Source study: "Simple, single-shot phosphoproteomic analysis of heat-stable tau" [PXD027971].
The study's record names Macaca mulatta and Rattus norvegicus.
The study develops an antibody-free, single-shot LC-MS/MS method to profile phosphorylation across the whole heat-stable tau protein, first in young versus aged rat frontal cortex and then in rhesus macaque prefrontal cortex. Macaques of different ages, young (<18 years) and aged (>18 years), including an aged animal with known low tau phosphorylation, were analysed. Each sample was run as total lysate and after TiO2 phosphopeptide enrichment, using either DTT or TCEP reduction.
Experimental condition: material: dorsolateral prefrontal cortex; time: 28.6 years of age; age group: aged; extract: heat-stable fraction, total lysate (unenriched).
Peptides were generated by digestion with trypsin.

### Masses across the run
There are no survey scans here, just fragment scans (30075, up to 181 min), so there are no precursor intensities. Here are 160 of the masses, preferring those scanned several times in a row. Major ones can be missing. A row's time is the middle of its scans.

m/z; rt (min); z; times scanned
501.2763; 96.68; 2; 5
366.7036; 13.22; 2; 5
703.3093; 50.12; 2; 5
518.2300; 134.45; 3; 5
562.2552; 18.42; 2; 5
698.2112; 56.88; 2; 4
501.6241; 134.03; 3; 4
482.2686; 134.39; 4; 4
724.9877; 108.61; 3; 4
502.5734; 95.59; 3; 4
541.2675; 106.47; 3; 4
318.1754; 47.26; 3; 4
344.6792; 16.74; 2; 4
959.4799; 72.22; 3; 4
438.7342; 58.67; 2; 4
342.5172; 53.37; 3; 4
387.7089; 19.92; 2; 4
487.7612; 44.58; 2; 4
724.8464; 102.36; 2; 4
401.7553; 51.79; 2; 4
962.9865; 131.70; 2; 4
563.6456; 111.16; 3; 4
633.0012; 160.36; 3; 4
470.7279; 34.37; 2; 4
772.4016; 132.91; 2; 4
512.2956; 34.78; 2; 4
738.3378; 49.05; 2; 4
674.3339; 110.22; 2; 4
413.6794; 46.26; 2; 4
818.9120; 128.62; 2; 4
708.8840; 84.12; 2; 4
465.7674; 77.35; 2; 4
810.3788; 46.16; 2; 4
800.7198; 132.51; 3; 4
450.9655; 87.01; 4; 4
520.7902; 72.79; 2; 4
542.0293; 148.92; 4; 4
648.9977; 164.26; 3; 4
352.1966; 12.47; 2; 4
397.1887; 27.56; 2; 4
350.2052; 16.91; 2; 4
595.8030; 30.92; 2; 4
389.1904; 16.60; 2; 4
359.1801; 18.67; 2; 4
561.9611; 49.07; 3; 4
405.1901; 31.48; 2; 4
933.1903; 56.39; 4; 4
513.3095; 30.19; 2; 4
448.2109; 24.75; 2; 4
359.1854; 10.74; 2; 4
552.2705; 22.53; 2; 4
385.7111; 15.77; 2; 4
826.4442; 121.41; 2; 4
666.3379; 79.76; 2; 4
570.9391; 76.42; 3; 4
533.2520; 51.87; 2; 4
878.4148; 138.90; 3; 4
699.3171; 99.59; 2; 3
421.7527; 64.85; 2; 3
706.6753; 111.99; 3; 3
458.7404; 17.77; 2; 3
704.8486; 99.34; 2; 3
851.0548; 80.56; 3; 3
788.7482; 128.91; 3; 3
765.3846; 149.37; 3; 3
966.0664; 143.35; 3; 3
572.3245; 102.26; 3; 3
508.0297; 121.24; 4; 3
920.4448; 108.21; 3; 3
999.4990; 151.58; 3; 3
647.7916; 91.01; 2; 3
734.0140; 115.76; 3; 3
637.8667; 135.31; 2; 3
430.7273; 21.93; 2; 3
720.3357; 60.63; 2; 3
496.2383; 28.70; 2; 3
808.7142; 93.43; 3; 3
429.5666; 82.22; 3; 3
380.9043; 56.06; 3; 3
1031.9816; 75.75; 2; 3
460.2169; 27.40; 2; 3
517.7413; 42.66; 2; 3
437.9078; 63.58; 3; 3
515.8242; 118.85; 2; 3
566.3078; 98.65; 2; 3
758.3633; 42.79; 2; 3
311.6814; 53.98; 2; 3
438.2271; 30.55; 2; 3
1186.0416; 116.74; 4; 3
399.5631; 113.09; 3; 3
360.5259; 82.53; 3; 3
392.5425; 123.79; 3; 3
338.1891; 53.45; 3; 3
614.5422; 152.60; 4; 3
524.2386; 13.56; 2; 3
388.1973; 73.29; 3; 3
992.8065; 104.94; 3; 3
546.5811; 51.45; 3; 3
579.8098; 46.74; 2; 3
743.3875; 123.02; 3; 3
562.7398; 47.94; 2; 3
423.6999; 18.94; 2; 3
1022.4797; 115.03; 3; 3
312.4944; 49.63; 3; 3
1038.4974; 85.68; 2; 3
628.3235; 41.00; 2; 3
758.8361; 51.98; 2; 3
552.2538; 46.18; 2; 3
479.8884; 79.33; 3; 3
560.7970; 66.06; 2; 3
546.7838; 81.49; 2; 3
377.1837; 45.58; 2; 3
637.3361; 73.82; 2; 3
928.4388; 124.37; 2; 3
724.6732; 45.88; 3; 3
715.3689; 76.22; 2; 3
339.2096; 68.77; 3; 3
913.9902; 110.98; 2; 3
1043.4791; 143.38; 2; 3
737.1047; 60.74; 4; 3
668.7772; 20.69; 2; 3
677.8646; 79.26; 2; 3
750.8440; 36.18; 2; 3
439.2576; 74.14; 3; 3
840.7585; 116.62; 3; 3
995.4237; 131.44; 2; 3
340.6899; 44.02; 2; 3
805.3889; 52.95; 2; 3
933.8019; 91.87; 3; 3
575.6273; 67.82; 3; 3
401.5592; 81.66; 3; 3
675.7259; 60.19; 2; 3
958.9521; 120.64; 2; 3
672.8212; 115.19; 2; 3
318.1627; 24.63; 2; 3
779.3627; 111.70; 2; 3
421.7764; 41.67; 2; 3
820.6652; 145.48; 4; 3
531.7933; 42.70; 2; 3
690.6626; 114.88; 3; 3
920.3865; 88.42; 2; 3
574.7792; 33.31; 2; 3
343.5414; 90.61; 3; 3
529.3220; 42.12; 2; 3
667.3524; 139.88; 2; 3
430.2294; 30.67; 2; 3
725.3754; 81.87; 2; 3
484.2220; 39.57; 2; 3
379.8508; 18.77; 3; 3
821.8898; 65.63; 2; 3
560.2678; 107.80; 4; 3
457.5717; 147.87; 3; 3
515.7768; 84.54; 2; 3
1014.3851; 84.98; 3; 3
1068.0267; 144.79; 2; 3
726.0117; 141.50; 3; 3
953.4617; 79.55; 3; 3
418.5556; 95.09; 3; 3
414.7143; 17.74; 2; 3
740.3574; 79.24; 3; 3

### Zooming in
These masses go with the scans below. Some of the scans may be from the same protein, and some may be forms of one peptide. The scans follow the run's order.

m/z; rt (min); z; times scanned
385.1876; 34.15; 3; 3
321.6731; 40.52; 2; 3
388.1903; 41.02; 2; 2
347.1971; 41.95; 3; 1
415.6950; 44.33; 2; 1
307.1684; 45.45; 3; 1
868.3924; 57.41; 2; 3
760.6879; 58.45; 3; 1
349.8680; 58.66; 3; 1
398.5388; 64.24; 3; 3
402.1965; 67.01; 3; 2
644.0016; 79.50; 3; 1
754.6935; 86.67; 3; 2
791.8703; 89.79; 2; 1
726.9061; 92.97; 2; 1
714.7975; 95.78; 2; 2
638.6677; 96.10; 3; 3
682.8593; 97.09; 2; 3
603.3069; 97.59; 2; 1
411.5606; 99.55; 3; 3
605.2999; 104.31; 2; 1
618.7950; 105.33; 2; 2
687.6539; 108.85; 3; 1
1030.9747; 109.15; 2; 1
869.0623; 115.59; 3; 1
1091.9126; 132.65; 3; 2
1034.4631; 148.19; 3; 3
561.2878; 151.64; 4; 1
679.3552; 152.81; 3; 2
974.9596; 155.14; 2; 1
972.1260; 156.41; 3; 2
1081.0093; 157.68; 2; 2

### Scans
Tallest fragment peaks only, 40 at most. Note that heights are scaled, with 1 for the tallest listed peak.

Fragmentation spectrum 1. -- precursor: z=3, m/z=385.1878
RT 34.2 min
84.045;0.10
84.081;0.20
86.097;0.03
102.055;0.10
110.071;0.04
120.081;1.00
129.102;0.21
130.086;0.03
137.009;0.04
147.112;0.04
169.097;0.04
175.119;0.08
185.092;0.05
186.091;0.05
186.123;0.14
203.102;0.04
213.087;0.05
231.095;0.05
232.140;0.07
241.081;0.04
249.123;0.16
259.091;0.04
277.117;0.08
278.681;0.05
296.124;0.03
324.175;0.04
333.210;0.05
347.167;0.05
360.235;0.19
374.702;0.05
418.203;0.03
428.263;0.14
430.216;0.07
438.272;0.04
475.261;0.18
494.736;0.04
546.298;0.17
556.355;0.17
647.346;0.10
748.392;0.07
Ions assigned: 84.045: Imm-E-H2O; 84.081: Imm-K-NH3; 102.055: Imm-E; 120.081: Imm-F; 129.102: y1-H2O; 130.086: y1-NH3; 147.112: y1; 185.092: TT-H2O internal; 203.102: TT internal; 213.087: ET-H2O internal; 231.095: ET internal; 241.081: EE-H2O internal; 249.123: a2; 259.091: EE internal; 277.117: b2; 324.175: y6²⁺; 360.235: y3; 374.702: y7²⁺; 430.216: y8-H2O²⁺; 475.261: y4; 494.736: y9-H2O²⁺; 546.298: y5; 647.346: y6; 748.392: y7
ID: FEETTADGRK
Estimated confidence: 99%
From: Fatty acid binding protein 5 (FABP5, F6YIY5)

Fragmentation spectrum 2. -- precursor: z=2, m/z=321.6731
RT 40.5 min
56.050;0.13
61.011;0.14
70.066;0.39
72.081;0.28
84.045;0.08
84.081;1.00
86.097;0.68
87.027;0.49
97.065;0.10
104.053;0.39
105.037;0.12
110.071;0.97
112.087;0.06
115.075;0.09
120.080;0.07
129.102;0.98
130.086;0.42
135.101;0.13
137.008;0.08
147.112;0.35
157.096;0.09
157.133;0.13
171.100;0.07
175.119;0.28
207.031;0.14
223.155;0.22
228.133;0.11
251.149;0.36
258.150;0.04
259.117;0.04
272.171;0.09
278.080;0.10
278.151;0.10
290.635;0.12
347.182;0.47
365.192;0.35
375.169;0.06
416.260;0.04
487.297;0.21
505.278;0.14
Ions assigned: none made
ID: no confident match

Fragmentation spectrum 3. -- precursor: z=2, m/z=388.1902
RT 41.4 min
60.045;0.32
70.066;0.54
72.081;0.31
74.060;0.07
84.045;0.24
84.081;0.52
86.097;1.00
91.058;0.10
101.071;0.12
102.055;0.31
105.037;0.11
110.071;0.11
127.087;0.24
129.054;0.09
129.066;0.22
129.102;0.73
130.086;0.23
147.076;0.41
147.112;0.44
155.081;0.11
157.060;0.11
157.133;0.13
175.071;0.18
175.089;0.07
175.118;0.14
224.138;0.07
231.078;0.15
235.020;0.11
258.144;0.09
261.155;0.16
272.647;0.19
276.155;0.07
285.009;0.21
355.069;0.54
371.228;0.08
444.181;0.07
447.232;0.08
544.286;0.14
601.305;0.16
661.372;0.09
Ions assigned: 60.045: a1; 70.066: Imm-P; 84.081: Imm-K-NH3; 129.102: y1-H2O; 130.086: y1-NH3; 147.076: a2; 147.112: y1; 157.060: b2-H2O; 175.071: b2; 261.155: y2; 272.647: y4²⁺; 447.232: y3; 544.286: y4; 601.305: y5
ID: SSGPWNK
Estimated confidence: 99%
From: Protein CDV3 homolog isoform b (CDV3, F7HMA2)

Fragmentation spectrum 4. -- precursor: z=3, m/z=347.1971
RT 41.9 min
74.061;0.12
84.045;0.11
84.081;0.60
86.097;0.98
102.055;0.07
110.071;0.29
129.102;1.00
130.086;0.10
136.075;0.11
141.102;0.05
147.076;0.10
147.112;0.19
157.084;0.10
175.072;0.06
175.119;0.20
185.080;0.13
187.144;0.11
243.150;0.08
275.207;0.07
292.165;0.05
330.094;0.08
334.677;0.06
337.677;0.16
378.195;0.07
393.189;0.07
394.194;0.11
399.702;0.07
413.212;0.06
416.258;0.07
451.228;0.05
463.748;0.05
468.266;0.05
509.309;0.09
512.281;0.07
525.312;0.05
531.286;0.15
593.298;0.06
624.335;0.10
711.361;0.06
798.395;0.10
Ions assigned: 74.061: y1²⁺; 84.081: Imm-K-NH3; 86.097: Imm-L/I; 129.102: y1-H2O; 130.086: y1-NH3; 136.075: Imm-Y; 147.112: y1; 275.207: y2; 399.702: y7²⁺; 416.258: b4; 463.748: y8²⁺; 509.309: y4; 531.286: b5; 624.335: y5; 711.361: y6; 798.395: y7
ID: LKSSDAYKK
Estimated confidence: 99%
From: Synaptosomal-associated protein 25 (SNAP25, P60877)

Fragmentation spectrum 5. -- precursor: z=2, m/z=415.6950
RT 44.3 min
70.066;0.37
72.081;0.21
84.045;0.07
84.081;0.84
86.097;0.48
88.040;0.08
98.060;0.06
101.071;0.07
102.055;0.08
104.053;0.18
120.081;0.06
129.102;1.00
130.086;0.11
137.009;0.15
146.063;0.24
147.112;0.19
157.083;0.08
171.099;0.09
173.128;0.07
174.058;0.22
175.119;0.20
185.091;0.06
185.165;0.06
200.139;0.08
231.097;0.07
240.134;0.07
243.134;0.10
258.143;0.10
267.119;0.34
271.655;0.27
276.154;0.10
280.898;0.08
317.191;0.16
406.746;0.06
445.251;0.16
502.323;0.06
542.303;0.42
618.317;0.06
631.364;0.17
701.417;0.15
Ions assigned: 70.066: Imm-P; 84.045: Imm-Q-NH3; 88.040: Imm-D; 101.071: Imm-Q; 104.053: Imm-M; 146.063: a1; 174.058: b1; 175.119: y1; 271.655: y5²⁺; 317.191: y3; 445.251: y4; 542.303: y5
ID: (ac)-MDPQAAR
Estimated confidence: 99%
From: Cooperator of PRMT5 (COPRS, H9EXV5)

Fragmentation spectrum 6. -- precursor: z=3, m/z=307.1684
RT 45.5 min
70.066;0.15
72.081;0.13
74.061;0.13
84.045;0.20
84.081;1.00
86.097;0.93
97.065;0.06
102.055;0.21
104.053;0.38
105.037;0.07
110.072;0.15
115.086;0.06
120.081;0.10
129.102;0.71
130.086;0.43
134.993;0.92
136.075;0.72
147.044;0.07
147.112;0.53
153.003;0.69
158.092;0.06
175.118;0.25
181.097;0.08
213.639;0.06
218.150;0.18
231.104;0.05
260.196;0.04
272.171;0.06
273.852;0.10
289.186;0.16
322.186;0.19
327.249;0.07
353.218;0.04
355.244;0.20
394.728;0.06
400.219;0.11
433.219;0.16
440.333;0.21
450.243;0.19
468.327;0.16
Ions assigned: 74.061: y1²⁺; 84.045: Imm-E-H2O; 84.081: Imm-K-NH3; 86.097: Imm-L/I; 102.055: Imm-E; 104.053: Imm-M; 129.102: y1-H2O; 130.086: y1-NH3; 147.112: y1; 218.150: y2; 289.186: y3; 394.728: y7²⁺; 400.219: y4-H2O
ID: MKELEAAK
Estimated confidence: 95%
From: Protein kinase C and casein kinase substrate in neurons protein 1 (PACSIN1, G7MRS0)

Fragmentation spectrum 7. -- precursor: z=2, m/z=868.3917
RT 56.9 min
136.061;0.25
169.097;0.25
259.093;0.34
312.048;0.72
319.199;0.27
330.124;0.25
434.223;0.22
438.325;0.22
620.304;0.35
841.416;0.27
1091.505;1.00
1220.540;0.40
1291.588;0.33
Ions assigned: 169.097: b2-H2O; 259.093: EE internal; 319.199: y3; 434.223: y4; 620.304: y5; 1091.505: y9; 1220.540: y10; 1291.588: y11
ID: VSEEAESQQQWDTAK
Estimated confidence: 90%
From: Spectrin beta chain (SPTBN1, I0FIZ4)

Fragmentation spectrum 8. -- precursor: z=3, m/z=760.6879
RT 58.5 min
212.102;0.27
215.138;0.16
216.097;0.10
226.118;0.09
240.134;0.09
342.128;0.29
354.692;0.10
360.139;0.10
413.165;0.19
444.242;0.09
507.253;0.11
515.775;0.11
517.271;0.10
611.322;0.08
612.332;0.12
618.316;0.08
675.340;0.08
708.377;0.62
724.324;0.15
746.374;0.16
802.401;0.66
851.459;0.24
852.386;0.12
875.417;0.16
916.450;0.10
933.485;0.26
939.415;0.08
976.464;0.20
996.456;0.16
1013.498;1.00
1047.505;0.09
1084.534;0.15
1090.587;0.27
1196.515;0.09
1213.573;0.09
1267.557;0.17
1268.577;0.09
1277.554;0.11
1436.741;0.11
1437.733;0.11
Ions assigned: 212.102: PN internal; 216.097: QS internal; 507.253: y10²⁺; 517.271: y5; 618.316: y6; 724.324: b7; 802.401: y8; 852.386: b8; 916.450: y9; 939.415: b9; 1013.498: y10; 1084.534: y11; 1196.515: b12; 1213.573: y12; 1267.557: b13
ID: EHASIDAQSGAEAPNPSTSASPR
Estimated confidence: 99%
From: NAD-dependent protein deacetylase (SIRT2, H9YXU3)
Looks chimeric with: ELDDATEANEGLSR/2 at m/z 760.35, with 675.340: y6; 746.374: y7; 875.417: y8; 976.464: y9; 1047.505: y10; 1277.554: y12

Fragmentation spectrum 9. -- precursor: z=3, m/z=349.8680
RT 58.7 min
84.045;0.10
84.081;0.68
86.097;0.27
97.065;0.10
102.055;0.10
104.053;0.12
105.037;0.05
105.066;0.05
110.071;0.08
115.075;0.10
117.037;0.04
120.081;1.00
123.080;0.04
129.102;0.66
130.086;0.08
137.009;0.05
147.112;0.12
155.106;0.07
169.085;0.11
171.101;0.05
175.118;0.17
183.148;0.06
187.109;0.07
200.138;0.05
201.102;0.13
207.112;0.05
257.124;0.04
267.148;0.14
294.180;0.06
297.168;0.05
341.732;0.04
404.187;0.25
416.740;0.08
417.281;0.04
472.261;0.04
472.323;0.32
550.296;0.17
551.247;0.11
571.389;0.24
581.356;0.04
Ions assigned: 84.045: Imm-E-H2O; 84.081: Imm-K-NH3; 86.097: Imm-L/I; 102.055: Imm-E; 104.053: Imm-M; 129.102: y1-H2O; 130.086: y1-NH3; 147.112: y1; 417.281: y4
ID: MKELEAAKK
Estimated confidence: 90%
From: Protein kinase C and casein kinase substrate in neurons protein 1 (PACSIN1, G7MRS0)

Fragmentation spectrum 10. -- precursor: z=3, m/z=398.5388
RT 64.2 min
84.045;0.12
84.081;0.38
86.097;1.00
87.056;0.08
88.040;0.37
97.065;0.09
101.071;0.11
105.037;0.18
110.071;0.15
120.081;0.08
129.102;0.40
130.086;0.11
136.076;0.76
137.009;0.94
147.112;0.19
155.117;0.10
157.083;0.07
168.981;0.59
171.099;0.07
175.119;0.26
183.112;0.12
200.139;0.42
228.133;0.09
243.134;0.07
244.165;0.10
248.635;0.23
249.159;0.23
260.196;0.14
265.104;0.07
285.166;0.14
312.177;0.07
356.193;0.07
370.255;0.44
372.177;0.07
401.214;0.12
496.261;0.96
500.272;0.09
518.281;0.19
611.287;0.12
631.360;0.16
Ions assigned: 84.045: Imm-Q-NH3; 86.097: Imm-L/I; 87.056: a1; 88.040: Imm-D; 101.071: Imm-Q; 110.071: Imm-H; 175.119: y1; 200.139: a2; 228.133: b2; 248.635: y4²⁺; 312.177: y2; 356.193: b3; 496.261: y4; 611.287: y5
ID: NLQNLDPSHR
Estimated confidence: 99%
From: Cholecystokinin (CCK, F6QMJ5)

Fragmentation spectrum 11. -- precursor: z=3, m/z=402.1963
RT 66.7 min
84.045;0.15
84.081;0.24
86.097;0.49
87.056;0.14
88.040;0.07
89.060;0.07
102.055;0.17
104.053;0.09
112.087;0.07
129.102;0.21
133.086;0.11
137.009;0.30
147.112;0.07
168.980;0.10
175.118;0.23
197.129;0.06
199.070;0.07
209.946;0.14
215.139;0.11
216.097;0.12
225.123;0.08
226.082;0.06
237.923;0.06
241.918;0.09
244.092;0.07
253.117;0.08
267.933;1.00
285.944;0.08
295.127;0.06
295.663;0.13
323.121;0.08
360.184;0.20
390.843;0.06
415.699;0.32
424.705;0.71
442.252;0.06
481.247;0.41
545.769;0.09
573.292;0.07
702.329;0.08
Ions assigned: 84.045: Imm-E-H2O; 86.097: Imm-L/I; 87.056: a1; 102.055: Imm-E; 104.053: Imm-M; 112.087: Imm-R-NH3; 175.118: y1; 216.097: a2; 226.082: b2-H2O; 244.092: b2; 295.663: y4²⁺; 360.184: y5²⁺; 415.699: y6-H2O²⁺; 424.705: y6²⁺; 442.252: y3-NH3; 481.247: y7²⁺; 545.769: y8²⁺; 573.292: y4-NH3; 702.329: y5-NH3
ID: NELEEMQRR
Estimated confidence: 99%
From: Synaptosomal-associated protein 25 (SNAP25, P60877)

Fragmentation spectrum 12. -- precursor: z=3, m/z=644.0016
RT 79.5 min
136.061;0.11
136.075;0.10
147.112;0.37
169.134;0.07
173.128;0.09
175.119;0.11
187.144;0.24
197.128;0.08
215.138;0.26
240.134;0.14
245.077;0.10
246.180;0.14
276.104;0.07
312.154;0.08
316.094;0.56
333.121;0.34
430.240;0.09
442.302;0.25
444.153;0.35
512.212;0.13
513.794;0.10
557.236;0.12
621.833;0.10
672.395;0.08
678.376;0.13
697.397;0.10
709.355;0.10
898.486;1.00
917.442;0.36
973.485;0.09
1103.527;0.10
Ions assigned: 147.112: y1; 169.134: PV-CO internal; 173.128: y3²⁺; 197.128: PV internal; 246.180: y2; 316.094: b3-H2O; 333.121: GM(ox)Q internal; 442.302: y4; 444.153: b4-H2O; 513.794: y9²⁺; 557.236: b5-H2O; 621.833: y11²⁺; 672.395: y6; 678.376: y12²⁺; 898.486: y8
ID: EGM(ox)QLISEKPETEPVVK
Estimated confidence: 99%
From: Spectrin beta chain (SPTBN1, I0FIZ4)

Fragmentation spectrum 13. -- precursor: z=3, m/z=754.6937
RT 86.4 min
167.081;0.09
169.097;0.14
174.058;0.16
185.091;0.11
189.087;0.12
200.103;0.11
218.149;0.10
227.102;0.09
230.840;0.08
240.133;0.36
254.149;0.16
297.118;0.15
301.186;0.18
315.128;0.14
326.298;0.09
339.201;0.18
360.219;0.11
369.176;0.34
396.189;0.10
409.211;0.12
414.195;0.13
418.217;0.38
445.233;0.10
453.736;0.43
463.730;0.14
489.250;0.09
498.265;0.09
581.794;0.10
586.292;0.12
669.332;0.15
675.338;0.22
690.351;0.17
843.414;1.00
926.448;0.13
Ions assigned: none made
ID: no peptide assigned

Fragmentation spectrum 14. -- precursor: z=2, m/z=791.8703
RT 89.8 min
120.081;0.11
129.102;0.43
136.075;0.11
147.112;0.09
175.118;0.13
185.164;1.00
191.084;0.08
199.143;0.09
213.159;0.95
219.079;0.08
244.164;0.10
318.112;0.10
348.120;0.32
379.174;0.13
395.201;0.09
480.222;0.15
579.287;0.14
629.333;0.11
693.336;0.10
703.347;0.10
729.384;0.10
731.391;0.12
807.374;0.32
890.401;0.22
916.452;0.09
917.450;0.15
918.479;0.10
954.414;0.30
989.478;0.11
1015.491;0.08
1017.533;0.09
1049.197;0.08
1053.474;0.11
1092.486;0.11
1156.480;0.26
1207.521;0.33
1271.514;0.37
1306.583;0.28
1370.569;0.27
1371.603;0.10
Ions assigned: 175.118: y1; 185.164: a2; 199.143: VV internal; 213.159: b2; 318.112: VDC internal; 379.174: y3; 480.222: y4; 579.287: y5; 629.333: b6; 693.336: y6; 807.374: y7; 890.401: b8; 954.414: y8; 989.478: y9-CH4SO; 1053.474: y9; 1092.486: y10-CH4SO; 1156.480: y10; 1207.521: y11-CH4SO; 1271.514: y11; 1306.583: y12-CH4SO; 1370.569: y12
ID: LVVDCVM(ox)NNVTCTR
Estimated confidence: 99%
From: Fatty acid binding protein 5 (FABP5, F6YIY5)

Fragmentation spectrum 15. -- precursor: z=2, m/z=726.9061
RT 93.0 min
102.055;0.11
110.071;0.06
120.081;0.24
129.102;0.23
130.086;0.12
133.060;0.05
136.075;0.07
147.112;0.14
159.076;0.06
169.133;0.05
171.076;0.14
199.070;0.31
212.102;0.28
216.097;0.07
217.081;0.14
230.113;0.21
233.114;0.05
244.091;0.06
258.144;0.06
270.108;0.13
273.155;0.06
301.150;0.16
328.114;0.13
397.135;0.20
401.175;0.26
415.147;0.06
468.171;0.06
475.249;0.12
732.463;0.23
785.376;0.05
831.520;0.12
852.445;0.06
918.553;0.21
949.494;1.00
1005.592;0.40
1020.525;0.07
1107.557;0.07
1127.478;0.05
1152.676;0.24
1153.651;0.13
Ions assigned: 120.081: Imm-F; 129.102: y1-H2O; 130.086: y1-NH3; 147.112: y1; 159.076: b2; 212.102: b3-H2O; 230.113: b3; 273.155: a4; 301.150: b4; 732.463: y7; 831.520: y8; 918.553: y9; 1005.592: y10
ID: ASAAFSSVGSVITKK
Estimated confidence: 99%
From: Tumor protein D52 (TPD52, A0A5F7ZU92)

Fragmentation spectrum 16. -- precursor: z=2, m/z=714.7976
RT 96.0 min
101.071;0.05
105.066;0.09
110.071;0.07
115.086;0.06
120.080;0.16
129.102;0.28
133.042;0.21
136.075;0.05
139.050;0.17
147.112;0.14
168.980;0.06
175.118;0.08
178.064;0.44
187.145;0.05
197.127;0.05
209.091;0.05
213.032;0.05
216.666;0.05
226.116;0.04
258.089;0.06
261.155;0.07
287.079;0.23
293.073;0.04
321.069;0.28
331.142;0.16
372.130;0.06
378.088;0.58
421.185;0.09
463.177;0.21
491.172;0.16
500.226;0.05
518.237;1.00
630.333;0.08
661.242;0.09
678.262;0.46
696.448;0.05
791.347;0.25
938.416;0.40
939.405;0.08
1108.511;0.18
Ions assigned: 120.080: Imm-F; 129.102: y1-H2O; 133.042: a1; 147.112: y1; 258.089: C(cam)P internal; 261.155: y2; 293.073: a2; 321.069: b2; 331.142: C(cam)GL internal; 372.130: PC(cam)N internal; 378.088: b3; 421.185: y3; 463.177: a4; 491.172: b4; 500.226: y4-H2O; 518.237: y4; 661.242: y5-NH3; 678.262: y5; 791.347: y6; 938.416: y7; 1108.511: y9
ID: C(cam)C(cam)GLFIC(cam)PC(cam)NK
Estimated confidence: 99%
From: a variant or close relative of Synaptosomal-associated protein 25 (SNAP25, P60877)

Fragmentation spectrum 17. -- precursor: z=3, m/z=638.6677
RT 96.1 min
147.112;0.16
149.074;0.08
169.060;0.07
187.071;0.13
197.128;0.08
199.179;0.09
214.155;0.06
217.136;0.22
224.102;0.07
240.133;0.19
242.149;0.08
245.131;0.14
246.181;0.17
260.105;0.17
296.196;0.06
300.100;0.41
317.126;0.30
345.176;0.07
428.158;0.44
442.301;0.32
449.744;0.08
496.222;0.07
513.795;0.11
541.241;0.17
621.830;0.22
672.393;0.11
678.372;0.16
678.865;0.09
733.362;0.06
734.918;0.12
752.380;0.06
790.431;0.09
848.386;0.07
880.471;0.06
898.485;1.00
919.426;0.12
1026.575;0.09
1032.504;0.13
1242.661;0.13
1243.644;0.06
Compared with scan 12, the neutral mass is about 16.00 Da lighter. Shared peaks include that scan's y1, y2, y4, y6, y8, y9²⁺, y11²⁺ and y12²⁺.
Ions assigned: 147.112: y1; 169.060: b2-H2O; 187.071: b2; 197.128: PV internal; 214.155: QL-CO internal; 242.149: QL internal; 246.181: y2; 260.105: MQ internal; 296.196: PVV internal; 300.100: b3-H2O; 317.126: GMQ internal; 345.176: SEK internal; 428.158: b4-H2O; 442.301: y4; 449.744: y8²⁺; 513.795: y9²⁺; 541.241: b5-H2O; 621.830: y11²⁺; 672.393: y6; 678.372: y12²⁺; 734.918: y13²⁺; 790.431: y14-NH3²⁺; 880.471: y8-H2O; 898.485: y8; 1026.575: y9; 1242.661: y11
ID: EGMQLISEKPETEPVVK
Estimated confidence: 99%
From: Spectrin beta chain (SPTBN1, I0FIZ4)

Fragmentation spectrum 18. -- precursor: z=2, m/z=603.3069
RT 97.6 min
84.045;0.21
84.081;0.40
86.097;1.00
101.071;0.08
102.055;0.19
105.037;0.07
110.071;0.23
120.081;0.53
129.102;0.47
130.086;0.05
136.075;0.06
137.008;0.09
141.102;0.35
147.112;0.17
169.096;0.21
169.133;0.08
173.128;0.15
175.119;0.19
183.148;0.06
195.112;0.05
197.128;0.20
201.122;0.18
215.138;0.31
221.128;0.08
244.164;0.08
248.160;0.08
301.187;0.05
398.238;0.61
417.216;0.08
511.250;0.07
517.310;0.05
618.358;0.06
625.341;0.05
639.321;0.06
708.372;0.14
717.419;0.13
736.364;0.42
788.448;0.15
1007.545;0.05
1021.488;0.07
Ions assigned: none made
ID: unidentified

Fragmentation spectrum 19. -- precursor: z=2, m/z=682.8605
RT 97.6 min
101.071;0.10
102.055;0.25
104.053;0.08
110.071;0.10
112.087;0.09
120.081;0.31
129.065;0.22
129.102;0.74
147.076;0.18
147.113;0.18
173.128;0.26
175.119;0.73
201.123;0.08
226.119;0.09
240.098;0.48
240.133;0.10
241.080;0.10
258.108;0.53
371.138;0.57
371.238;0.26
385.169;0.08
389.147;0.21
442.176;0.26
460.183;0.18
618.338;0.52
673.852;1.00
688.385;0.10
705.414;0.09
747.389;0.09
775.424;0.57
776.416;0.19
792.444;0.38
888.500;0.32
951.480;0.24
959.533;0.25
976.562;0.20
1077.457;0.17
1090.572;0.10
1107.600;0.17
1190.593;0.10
Ions assigned: 101.071: Imm-Q; 102.055: a1; 104.053: Imm-M; 112.087: Imm-R-NH3; 120.081: Imm-F; 173.128: IS-CO internal; 175.119: y1; 201.123: IS internal; 240.098: b2-H2O; 241.080: b2-NH3; 258.108: b2; 371.138: b3-H2O; 389.147: b3; 442.176: b4-H2O; 460.183: b4; 618.338: y11²⁺; 673.852: precursor-H2O²⁺; 688.385: y6-NH3; 705.414: y6; 775.424: y7-NH3; 792.444: y7; 888.500: y8-NH3; 959.533: y9-NH3; 976.562: y9; 1090.572: y10-NH3; 1107.600: y10; 1190.593: b11
ID: EQMAISGGFIRR
Estimated confidence: 99%
From: Synaptosomal-associated protein 25 (SNAP25, P60877)

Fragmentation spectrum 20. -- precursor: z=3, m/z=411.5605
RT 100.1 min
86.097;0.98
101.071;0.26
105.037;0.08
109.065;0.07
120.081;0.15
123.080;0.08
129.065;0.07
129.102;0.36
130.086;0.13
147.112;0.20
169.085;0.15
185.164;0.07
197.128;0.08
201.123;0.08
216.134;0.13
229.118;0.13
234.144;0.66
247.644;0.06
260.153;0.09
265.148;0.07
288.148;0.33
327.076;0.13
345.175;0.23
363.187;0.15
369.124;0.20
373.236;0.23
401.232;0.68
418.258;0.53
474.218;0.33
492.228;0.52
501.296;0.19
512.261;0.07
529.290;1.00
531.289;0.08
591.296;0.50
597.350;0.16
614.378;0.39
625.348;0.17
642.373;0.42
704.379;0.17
Ions assigned: 86.097: Imm-L/I; 101.071: Imm-Q; 109.065: y2-NH3²⁺; 129.102: y1-H2O; 130.086: y1-NH3; 147.112: y1; 201.123: VE-CO internal; 216.134: y2-H2O; 229.118: VE internal; 234.144: y2; 260.153: a2; 265.148: b4²⁺; 288.148: b2; 345.175: y3-H2O; 363.187: y3; 373.236: a3; 401.232: b3; 474.218: y4-H2O; 492.228: y4; 501.296: a4; 512.261: b4-NH3; 529.290: b4; 591.296: y5; 614.378: a5; 625.348: b5-NH3; 642.373: b5; 704.379: y6
ID: RMLQLVEESK
Estimated confidence: 99%
From: Synaptosomal-associated protein 25 (SNAP25, P60877)

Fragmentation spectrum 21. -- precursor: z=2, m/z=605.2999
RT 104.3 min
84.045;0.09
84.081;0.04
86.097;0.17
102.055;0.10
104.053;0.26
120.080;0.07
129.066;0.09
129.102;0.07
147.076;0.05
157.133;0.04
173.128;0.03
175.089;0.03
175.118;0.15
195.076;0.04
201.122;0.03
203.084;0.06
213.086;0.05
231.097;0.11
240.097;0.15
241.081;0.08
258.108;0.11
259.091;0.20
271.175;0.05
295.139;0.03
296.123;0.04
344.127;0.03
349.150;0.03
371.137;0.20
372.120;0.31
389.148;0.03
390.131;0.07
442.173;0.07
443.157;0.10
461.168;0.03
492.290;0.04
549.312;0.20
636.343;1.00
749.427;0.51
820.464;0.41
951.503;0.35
Ions assigned: 84.045: Imm-E-H2O; 86.097: Imm-L/I; 102.055: a1; 104.053: Imm-M; 120.080: Imm-F; 173.128: IS-CO internal; 175.089: MA-CO internal; 175.118: y1; 201.122: IS internal; 203.084: MA internal; 231.097: a2; 241.081: b2-H2O; 259.091: b2; 271.175: y2-NH3; 349.150: SGGF internal; 372.120: b3-H2O; 390.131: b3; 443.157: b4-H2O; 461.168: b4; 492.290: y4; 549.312: y5; 636.343: y6; 749.427: y7; 820.464: y8; 951.503: y9
ID: EQ(deam)MAISGGFIR
Estimated confidence: 95%
From: Synaptosomal-associated protein 25 (SNAP25, P60877)

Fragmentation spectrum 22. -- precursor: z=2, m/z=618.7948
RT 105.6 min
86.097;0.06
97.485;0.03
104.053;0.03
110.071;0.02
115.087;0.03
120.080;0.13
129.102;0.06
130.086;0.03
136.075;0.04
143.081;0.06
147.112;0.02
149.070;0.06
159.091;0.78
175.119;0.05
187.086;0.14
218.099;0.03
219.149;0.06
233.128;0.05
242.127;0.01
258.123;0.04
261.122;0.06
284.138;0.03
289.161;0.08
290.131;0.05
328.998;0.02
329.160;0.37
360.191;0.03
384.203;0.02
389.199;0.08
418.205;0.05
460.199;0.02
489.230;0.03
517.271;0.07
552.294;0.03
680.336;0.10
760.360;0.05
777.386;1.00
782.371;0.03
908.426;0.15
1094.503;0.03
Ions assigned: 104.053: Imm-M; 115.087: a2; 136.075: Imm-Y; 143.081: b2; 159.091: Imm-W; 175.119: y1; 233.128: PY-CO internal; 258.123: AW internal; 261.122: PY internal; 289.161: y2; 329.160: b3; 360.191: PYV internal; 389.199: y6²⁺; 418.205: y3; 460.199: b4; 489.230: PYVE internal; 517.271: y4; 680.336: y5; 760.360: y6-NH3; 777.386: y6; 908.426: y7; 1094.503: y8
ID: AAWMPYVENR
Estimated confidence: 99%
From: Secretogranin-2 (SCG2, F6ZTY9)

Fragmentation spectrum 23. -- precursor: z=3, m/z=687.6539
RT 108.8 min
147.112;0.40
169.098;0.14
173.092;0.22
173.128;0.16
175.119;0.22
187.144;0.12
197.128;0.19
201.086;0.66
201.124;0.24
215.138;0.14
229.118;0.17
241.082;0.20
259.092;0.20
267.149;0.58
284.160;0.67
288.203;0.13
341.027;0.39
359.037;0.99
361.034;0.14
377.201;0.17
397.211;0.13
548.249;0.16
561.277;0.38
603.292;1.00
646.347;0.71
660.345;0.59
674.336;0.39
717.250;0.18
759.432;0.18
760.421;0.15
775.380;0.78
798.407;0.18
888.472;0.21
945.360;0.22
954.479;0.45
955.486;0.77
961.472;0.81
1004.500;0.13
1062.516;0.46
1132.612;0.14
Ions assigned: 147.112: y1; 173.092: a2; 201.086: b2; 377.201: y3; 603.292: y5; 674.336: y6; 717.250: b6; 775.380: y7; 888.472: y8; 945.360: b8
ID: AEEEEEIDIDLTAPETEK
Estimated confidence: 99%
From: Purkinje cell protein 4-like protein 1 (PCP4L1, H9FYP4)

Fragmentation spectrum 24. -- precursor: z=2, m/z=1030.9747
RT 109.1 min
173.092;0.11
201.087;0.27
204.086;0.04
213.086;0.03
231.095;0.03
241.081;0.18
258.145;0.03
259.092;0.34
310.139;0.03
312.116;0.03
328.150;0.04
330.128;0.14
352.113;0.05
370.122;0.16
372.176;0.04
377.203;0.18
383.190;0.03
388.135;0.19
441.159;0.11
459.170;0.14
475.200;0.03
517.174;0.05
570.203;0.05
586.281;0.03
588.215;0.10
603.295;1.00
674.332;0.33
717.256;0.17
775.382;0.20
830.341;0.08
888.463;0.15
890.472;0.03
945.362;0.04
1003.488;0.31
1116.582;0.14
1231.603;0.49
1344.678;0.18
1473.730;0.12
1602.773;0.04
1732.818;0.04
The same neutral mass as scan 23, in a different charge state and at about the same time. The peaks in common include scan 23's b2, b6, b8, y3, y5, y6, y7 and y8.
Ions assigned: 173.092: a2; 201.087: b2; 213.086: ET-H2O internal; 231.095: ET internal; 241.081: EE-H2O internal; 258.145: y2-H2O; 259.092: EE internal; 310.139: PET-H2O internal; 312.116: b3-H2O; 328.150: PET internal; 330.128: b3; 370.122: EEE-H2O internal; 372.176: EEI internal; 377.203: y3; 388.135: EEE internal; 441.159: b4-H2O; 459.170: b4; 517.174: EEEE internal; 570.203: b5-H2O; 588.215: b5; 603.295: y5; 674.332: y6; 717.256: b6; 775.382: y7; 830.341: b7; 888.463: y8; 945.362: b8; 1003.488: y9; 1116.582: y10; 1231.603: y11; 1344.678: y12; 1473.730: y13; 1602.773: y14
ID: AEEEEEIDIDLTAPETEK
Estimated confidence: 99%
From: Purkinje cell protein 4-like protein 1 (PCP4L1, H9FYP4)

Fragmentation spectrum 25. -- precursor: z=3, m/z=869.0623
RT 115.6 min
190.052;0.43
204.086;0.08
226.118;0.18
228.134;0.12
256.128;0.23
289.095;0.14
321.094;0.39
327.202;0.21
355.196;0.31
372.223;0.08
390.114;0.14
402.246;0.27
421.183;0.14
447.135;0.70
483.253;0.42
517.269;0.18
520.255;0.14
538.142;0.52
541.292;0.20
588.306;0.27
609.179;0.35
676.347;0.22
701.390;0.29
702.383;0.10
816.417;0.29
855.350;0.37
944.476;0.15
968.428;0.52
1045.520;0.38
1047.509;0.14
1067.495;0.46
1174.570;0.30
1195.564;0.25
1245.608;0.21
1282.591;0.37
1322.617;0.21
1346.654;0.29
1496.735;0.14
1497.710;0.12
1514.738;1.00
Ions assigned: 190.052: b1; 226.118: QP internal; 228.134: VQ internal; 256.128: APS internal; 289.095: C(cam)GA internal; 321.094: b2; 355.196: PSAV internal; 402.246: y3; 483.253: PSAVQ internal; 517.269: y4; 538.142: b4; 588.306: y5; 609.179: b5; 701.390: y6; 816.417: y7; 944.476: y8; 1045.520: y9; 1174.570: y10; 1245.608: y11; 1346.654: y12; 1496.735: y14-H2O; 1497.710: y14-NH3; 1514.738: y14
ID: (ac)-M(ox)MC(cam)GAPSAVQPATAETQDIADQVR
Estimated confidence: 85%
Could also be: (ac)-MM(ox)C(cam)GAPSAVQPATAETQDIADQVR (15%)
From: Cystatin-B (CSTB, H9EXJ7)

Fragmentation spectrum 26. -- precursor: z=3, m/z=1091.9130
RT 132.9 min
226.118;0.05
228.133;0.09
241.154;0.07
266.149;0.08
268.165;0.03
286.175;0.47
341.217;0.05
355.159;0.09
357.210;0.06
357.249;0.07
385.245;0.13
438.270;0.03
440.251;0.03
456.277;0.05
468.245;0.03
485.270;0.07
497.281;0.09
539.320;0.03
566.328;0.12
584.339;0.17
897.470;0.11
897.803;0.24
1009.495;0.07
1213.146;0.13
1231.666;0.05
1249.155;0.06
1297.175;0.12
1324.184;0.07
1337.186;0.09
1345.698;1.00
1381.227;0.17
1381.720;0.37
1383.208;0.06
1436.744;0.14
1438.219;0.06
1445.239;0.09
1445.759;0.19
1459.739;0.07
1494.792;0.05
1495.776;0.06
Ions assigned: 226.118: PGA internal; 228.133: VQ internal; 266.149: APP internal; 268.165: b3-H2O; 286.175: b3; 341.217: LVQ internal; 357.249: a4; 385.245: b4; 497.281: y5; 566.328: b6-H2O; 584.339: b6; 1213.146: y23²⁺; 1297.175: y25²⁺; 1337.186: y26-NH3²⁺; 1345.698: y26²⁺; 1381.227: y27²⁺; 1381.720: y27²⁺ 13C; 1436.744: y28-NH3²⁺; 1445.239: y28²⁺; 1459.739: y14; 1494.792: y29²⁺
ID: TALVQAPPAPVIVTETPEPAMTSGVYRPPGAR
Estimated confidence: 90%
From: Protein CDV3 homolog isoform b (CDV3, F7HMA2)

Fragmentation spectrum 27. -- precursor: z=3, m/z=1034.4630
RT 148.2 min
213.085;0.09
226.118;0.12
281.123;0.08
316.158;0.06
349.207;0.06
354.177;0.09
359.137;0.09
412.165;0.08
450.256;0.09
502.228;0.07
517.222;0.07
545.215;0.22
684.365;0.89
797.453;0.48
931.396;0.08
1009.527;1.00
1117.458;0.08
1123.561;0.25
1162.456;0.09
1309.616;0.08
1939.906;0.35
Ions assigned: 213.085: PD internal; 226.118: PQ internal; 349.207: y3; 359.137: PM(ox)N internal; 450.256: y4; 502.228: PQFE internal; 545.215: PM(ox)NW internal; 684.365: y6; 797.453: y7; 1009.527: y9; 1123.561: y10; 1162.456: b11; 1939.906: y16
ID: STSGPGMPM(ox)NWPQFEEWNPDLPHTTTK
Estimated confidence: 45%
Could also be: STSGPGM(ox)PMNWPQFEEWNPDLPHTTTK (45%)
From: Protein kinase C and casein kinase substrate in neurons protein 1 (PACSIN1, G7MRS0)

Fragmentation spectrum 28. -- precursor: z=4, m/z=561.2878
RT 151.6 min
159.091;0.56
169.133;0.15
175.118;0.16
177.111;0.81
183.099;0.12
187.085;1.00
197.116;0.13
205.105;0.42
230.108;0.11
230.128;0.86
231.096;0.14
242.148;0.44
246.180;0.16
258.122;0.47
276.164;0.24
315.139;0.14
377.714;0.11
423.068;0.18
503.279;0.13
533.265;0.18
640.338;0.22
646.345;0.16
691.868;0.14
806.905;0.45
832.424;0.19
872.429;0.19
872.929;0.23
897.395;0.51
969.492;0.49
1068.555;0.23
Ions assigned: 159.091: Imm-W; 230.128: a2; 231.096: TE internal; 242.148: GAI internal; 246.180: y2; 258.122: b2; 315.139: b3; 503.279: y4; 640.338: y5; 691.868: y12²⁺; 806.905: y14²⁺; 872.429: y15²⁺; 872.929: y15²⁺ 13C; 969.492: y8; 1068.555: y9
ID: AWGAIMTEADKVSELHQEVK
Estimated confidence: 90%
From: Protein kinase C and casein kinase substrate in neurons protein 1 (PACSIN1, G7MRS0)

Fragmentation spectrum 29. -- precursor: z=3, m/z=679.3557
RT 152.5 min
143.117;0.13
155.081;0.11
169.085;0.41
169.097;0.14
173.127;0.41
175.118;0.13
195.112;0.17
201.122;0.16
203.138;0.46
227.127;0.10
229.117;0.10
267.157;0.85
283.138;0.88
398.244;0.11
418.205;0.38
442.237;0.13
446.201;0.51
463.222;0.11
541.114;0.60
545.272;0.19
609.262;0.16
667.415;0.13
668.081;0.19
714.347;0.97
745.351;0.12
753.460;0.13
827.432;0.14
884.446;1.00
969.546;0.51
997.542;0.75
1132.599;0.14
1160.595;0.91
Ions assigned: 203.138: y2; 283.138: PAN internal; 442.237: b4; 446.201: YPAN internal; 714.347: b7; 827.432: b8; 884.446: b9; 969.546: a10; 997.542: b10; 1132.599: a11; 1160.595: b11
ID: GRLDSGQLGLYPANYVEAI
Estimated confidence: 90%
From: Protein kinase C and casein kinase substrate in neurons protein 1 (PACSIN1, G7MRS0)

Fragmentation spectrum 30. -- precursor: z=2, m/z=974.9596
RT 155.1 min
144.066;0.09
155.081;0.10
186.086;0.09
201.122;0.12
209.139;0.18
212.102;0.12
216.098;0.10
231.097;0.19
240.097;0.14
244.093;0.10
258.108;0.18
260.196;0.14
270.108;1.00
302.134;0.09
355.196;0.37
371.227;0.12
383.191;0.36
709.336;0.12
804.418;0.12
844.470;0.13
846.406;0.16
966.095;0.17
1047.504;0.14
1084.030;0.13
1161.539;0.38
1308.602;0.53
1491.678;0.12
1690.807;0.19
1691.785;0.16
Ions assigned: 240.097: b2-H2O; 258.108: b2; 260.196: y2; 270.108: PGD internal; 371.227: y3-H2O; 383.191: PGDI internal; 1047.504: y8; 1161.539: y9; 1308.602: y10; 1690.807: y14
ID: EQPGDIFNEDWDLELK isolated at M+1
Estimated confidence: 90%
From: Cooperator of PRMT5 (COPRS, H9EXV5)

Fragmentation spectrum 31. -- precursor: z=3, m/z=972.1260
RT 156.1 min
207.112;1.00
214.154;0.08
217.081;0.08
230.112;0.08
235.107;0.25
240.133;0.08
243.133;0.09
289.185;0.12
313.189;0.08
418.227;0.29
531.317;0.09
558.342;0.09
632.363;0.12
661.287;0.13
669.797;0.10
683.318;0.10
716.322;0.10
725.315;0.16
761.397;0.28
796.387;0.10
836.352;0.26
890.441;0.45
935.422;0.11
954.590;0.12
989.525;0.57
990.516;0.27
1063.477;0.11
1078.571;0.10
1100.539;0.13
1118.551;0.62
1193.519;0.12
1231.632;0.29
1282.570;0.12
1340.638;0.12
Ions assigned: 207.112: a2; 235.107: b2; 243.133: IE internal; 289.185: y3; 418.227: y4; 531.317: y5; 632.363: y6; 761.397: y7; 890.441: y8; 1100.539: y10-H2O; 1118.551: y10; 1231.632: y11; 1340.638: y23²⁺
ID: SFPSYYTSHVQEEQIEVEETIEAAK
Estimated confidence: 90%
From: Neurofilament light polypeptide (NEFL, F7ED68)

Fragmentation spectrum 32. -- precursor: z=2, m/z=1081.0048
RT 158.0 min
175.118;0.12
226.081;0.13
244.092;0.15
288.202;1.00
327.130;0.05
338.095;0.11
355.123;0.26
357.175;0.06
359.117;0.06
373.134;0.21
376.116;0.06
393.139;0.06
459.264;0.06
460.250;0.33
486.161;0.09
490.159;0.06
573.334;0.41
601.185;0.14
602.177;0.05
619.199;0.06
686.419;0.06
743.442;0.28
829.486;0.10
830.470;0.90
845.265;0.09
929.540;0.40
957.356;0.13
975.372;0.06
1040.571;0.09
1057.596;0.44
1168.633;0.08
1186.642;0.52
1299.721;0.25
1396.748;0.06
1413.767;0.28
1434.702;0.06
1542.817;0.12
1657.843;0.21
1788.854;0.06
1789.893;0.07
Ions assigned: 175.118: y1; 226.081: b2-H2O; 244.092: b2; 288.202: y2; 355.123: b3-H2O; 357.175: ENL internal; 359.117: DEN internal; 373.134: b3; 376.116: EMD internal; 460.250: y4; 486.161: b4-H2O; 490.159: NEMD internal; 573.334: y5; 601.185: b5-H2O; 602.177: b5-NH3; 619.199: b5; 686.419: y6; 743.442: y7; 830.470: y8; 845.265: b7-NH3; 929.540: y9; 957.356: b8-H2O; 975.372: b8; 1040.571: y10-NH3; 1057.596: y10; 1168.633: y11-H2O; 1186.642: y11; 1299.721: y12; 1396.748: y13-NH3; 1413.767: y13; 1542.817: y14; 1657.843: y15; 1788.854: y16
ID: ENEMDENLEQVSGIIGN(deam)LR
Estimated confidence: 99%
From: Synaptosomal-associated protein 25 (SNAP25, P60877)

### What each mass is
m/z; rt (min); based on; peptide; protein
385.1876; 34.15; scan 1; FEETTADGRK; FABP5
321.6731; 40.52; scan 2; unknown; -
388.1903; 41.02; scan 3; SSGPWNK; CDV3
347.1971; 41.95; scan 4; LKSSDAYKK; SNAP25
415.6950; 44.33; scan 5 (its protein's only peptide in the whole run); (ac)-MDPQAAR; COPRS (rests on one peptide)
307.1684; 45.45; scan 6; MKELEAAK; PACSIN1
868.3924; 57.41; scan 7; VSEEAESQQQWDTAK; SPTBN1
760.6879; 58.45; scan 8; EHASIDAQSGAEAPNPSTSASPR; SIRT2
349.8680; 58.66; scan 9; MKELEAAKK; PACSIN1
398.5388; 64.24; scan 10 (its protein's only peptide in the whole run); NLQNLDPSHR; CCK (rests on one peptide)
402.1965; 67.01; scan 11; NELEEMQRR; SNAP25
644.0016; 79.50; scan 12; EGM(ox)QLISEKPETEPVVK; SPTBN1
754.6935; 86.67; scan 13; unknown; -
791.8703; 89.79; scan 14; LVVDCVM(ox)NNVTCTR; FABP5
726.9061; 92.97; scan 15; ASAAFSSVGSVITKK; TPD52
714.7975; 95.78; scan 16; C(cam)C(cam)GLFIC(cam)PC(cam)NK; a variant or close relative of SNAP25
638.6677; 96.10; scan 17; EGMQLISEKPETEPVVK; SPTBN1
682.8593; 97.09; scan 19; EQMAISGGFIRR; SNAP25
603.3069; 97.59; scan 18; unknown; -
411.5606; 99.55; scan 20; RMLQLVEESK; SNAP25
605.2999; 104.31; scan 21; EQ(deam)MAISGGFIR; SNAP25
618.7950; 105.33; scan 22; AAWMPYVENR; SCG2
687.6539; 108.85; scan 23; AEEEEEIDIDLTAPETEK; PCP4L1
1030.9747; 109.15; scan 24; AEEEEEIDIDLTAPETEK; PCP4L1
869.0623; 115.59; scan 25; (ac)-M(ox)MC(cam)GAPSAVQPATAETQDIADQVR (site uncertain); CSTB
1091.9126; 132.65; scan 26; TALVQAPPAPVIVTETPEPAMTSGVYRPPGAR; CDV3
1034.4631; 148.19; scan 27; STSGPGMPM(ox)NWPQFEEWNPDLPHTTTK (site uncertain); PACSIN1
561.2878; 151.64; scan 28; AWGAIMTEADKVSELHQEVK; PACSIN1
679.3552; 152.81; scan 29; GRLDSGQLGLYPANYVEAI; PACSIN1
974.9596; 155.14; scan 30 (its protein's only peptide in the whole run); EQPGDIFNEDWDLELK isolated at M+1; COPRS (rests on one peptide)
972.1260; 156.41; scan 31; SFPSYYTSHVQEEQIEVEETIEAAK; NEFL
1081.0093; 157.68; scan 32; ENEMDENLEQVSGIIGN(deam)LR; SNAP25

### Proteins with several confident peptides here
- Scans 1 and 14: 2 peptides of Fatty acid binding protein 5 (FABP5, F6YIY5). These scans cover residues 73-82 and 116-129 of its 135 residues.
- Scans 3 and 26: 2 peptides of Protein CDV3 homolog isoform b (CDV3, F7HMA2). These scans cover residues 136-174 of its 257 residues.
- Scans 4, 11, 16, 19, 20, 21 and 32: 7 peptides of Synaptosomal-associated protein 25 (SNAP25, P60877) or of its close relatives.
- Scans 5 and 30: 2 peptides of Cooperator of PRMT5 (COPRS, H9EXV5). These scans cover residues 1-7 and 106-121 of its 184 residues.
- Scans 6, 9, 27, 28 and 29: 5 peptides of Protein kinase C and casein kinase substrate in neurons protein 1 (PACSIN1, G7MRS0). These scans cover residues 83-102, 150-158, 289-315 and 426-444 of its 444 residues.
- Scans 7, 12 and 17: 2 peptides of Spectrin beta chain (SPTBN1, I0FIZ4). These scans cover residues 1336-1352 and 2109-2123 of its 2364 residues.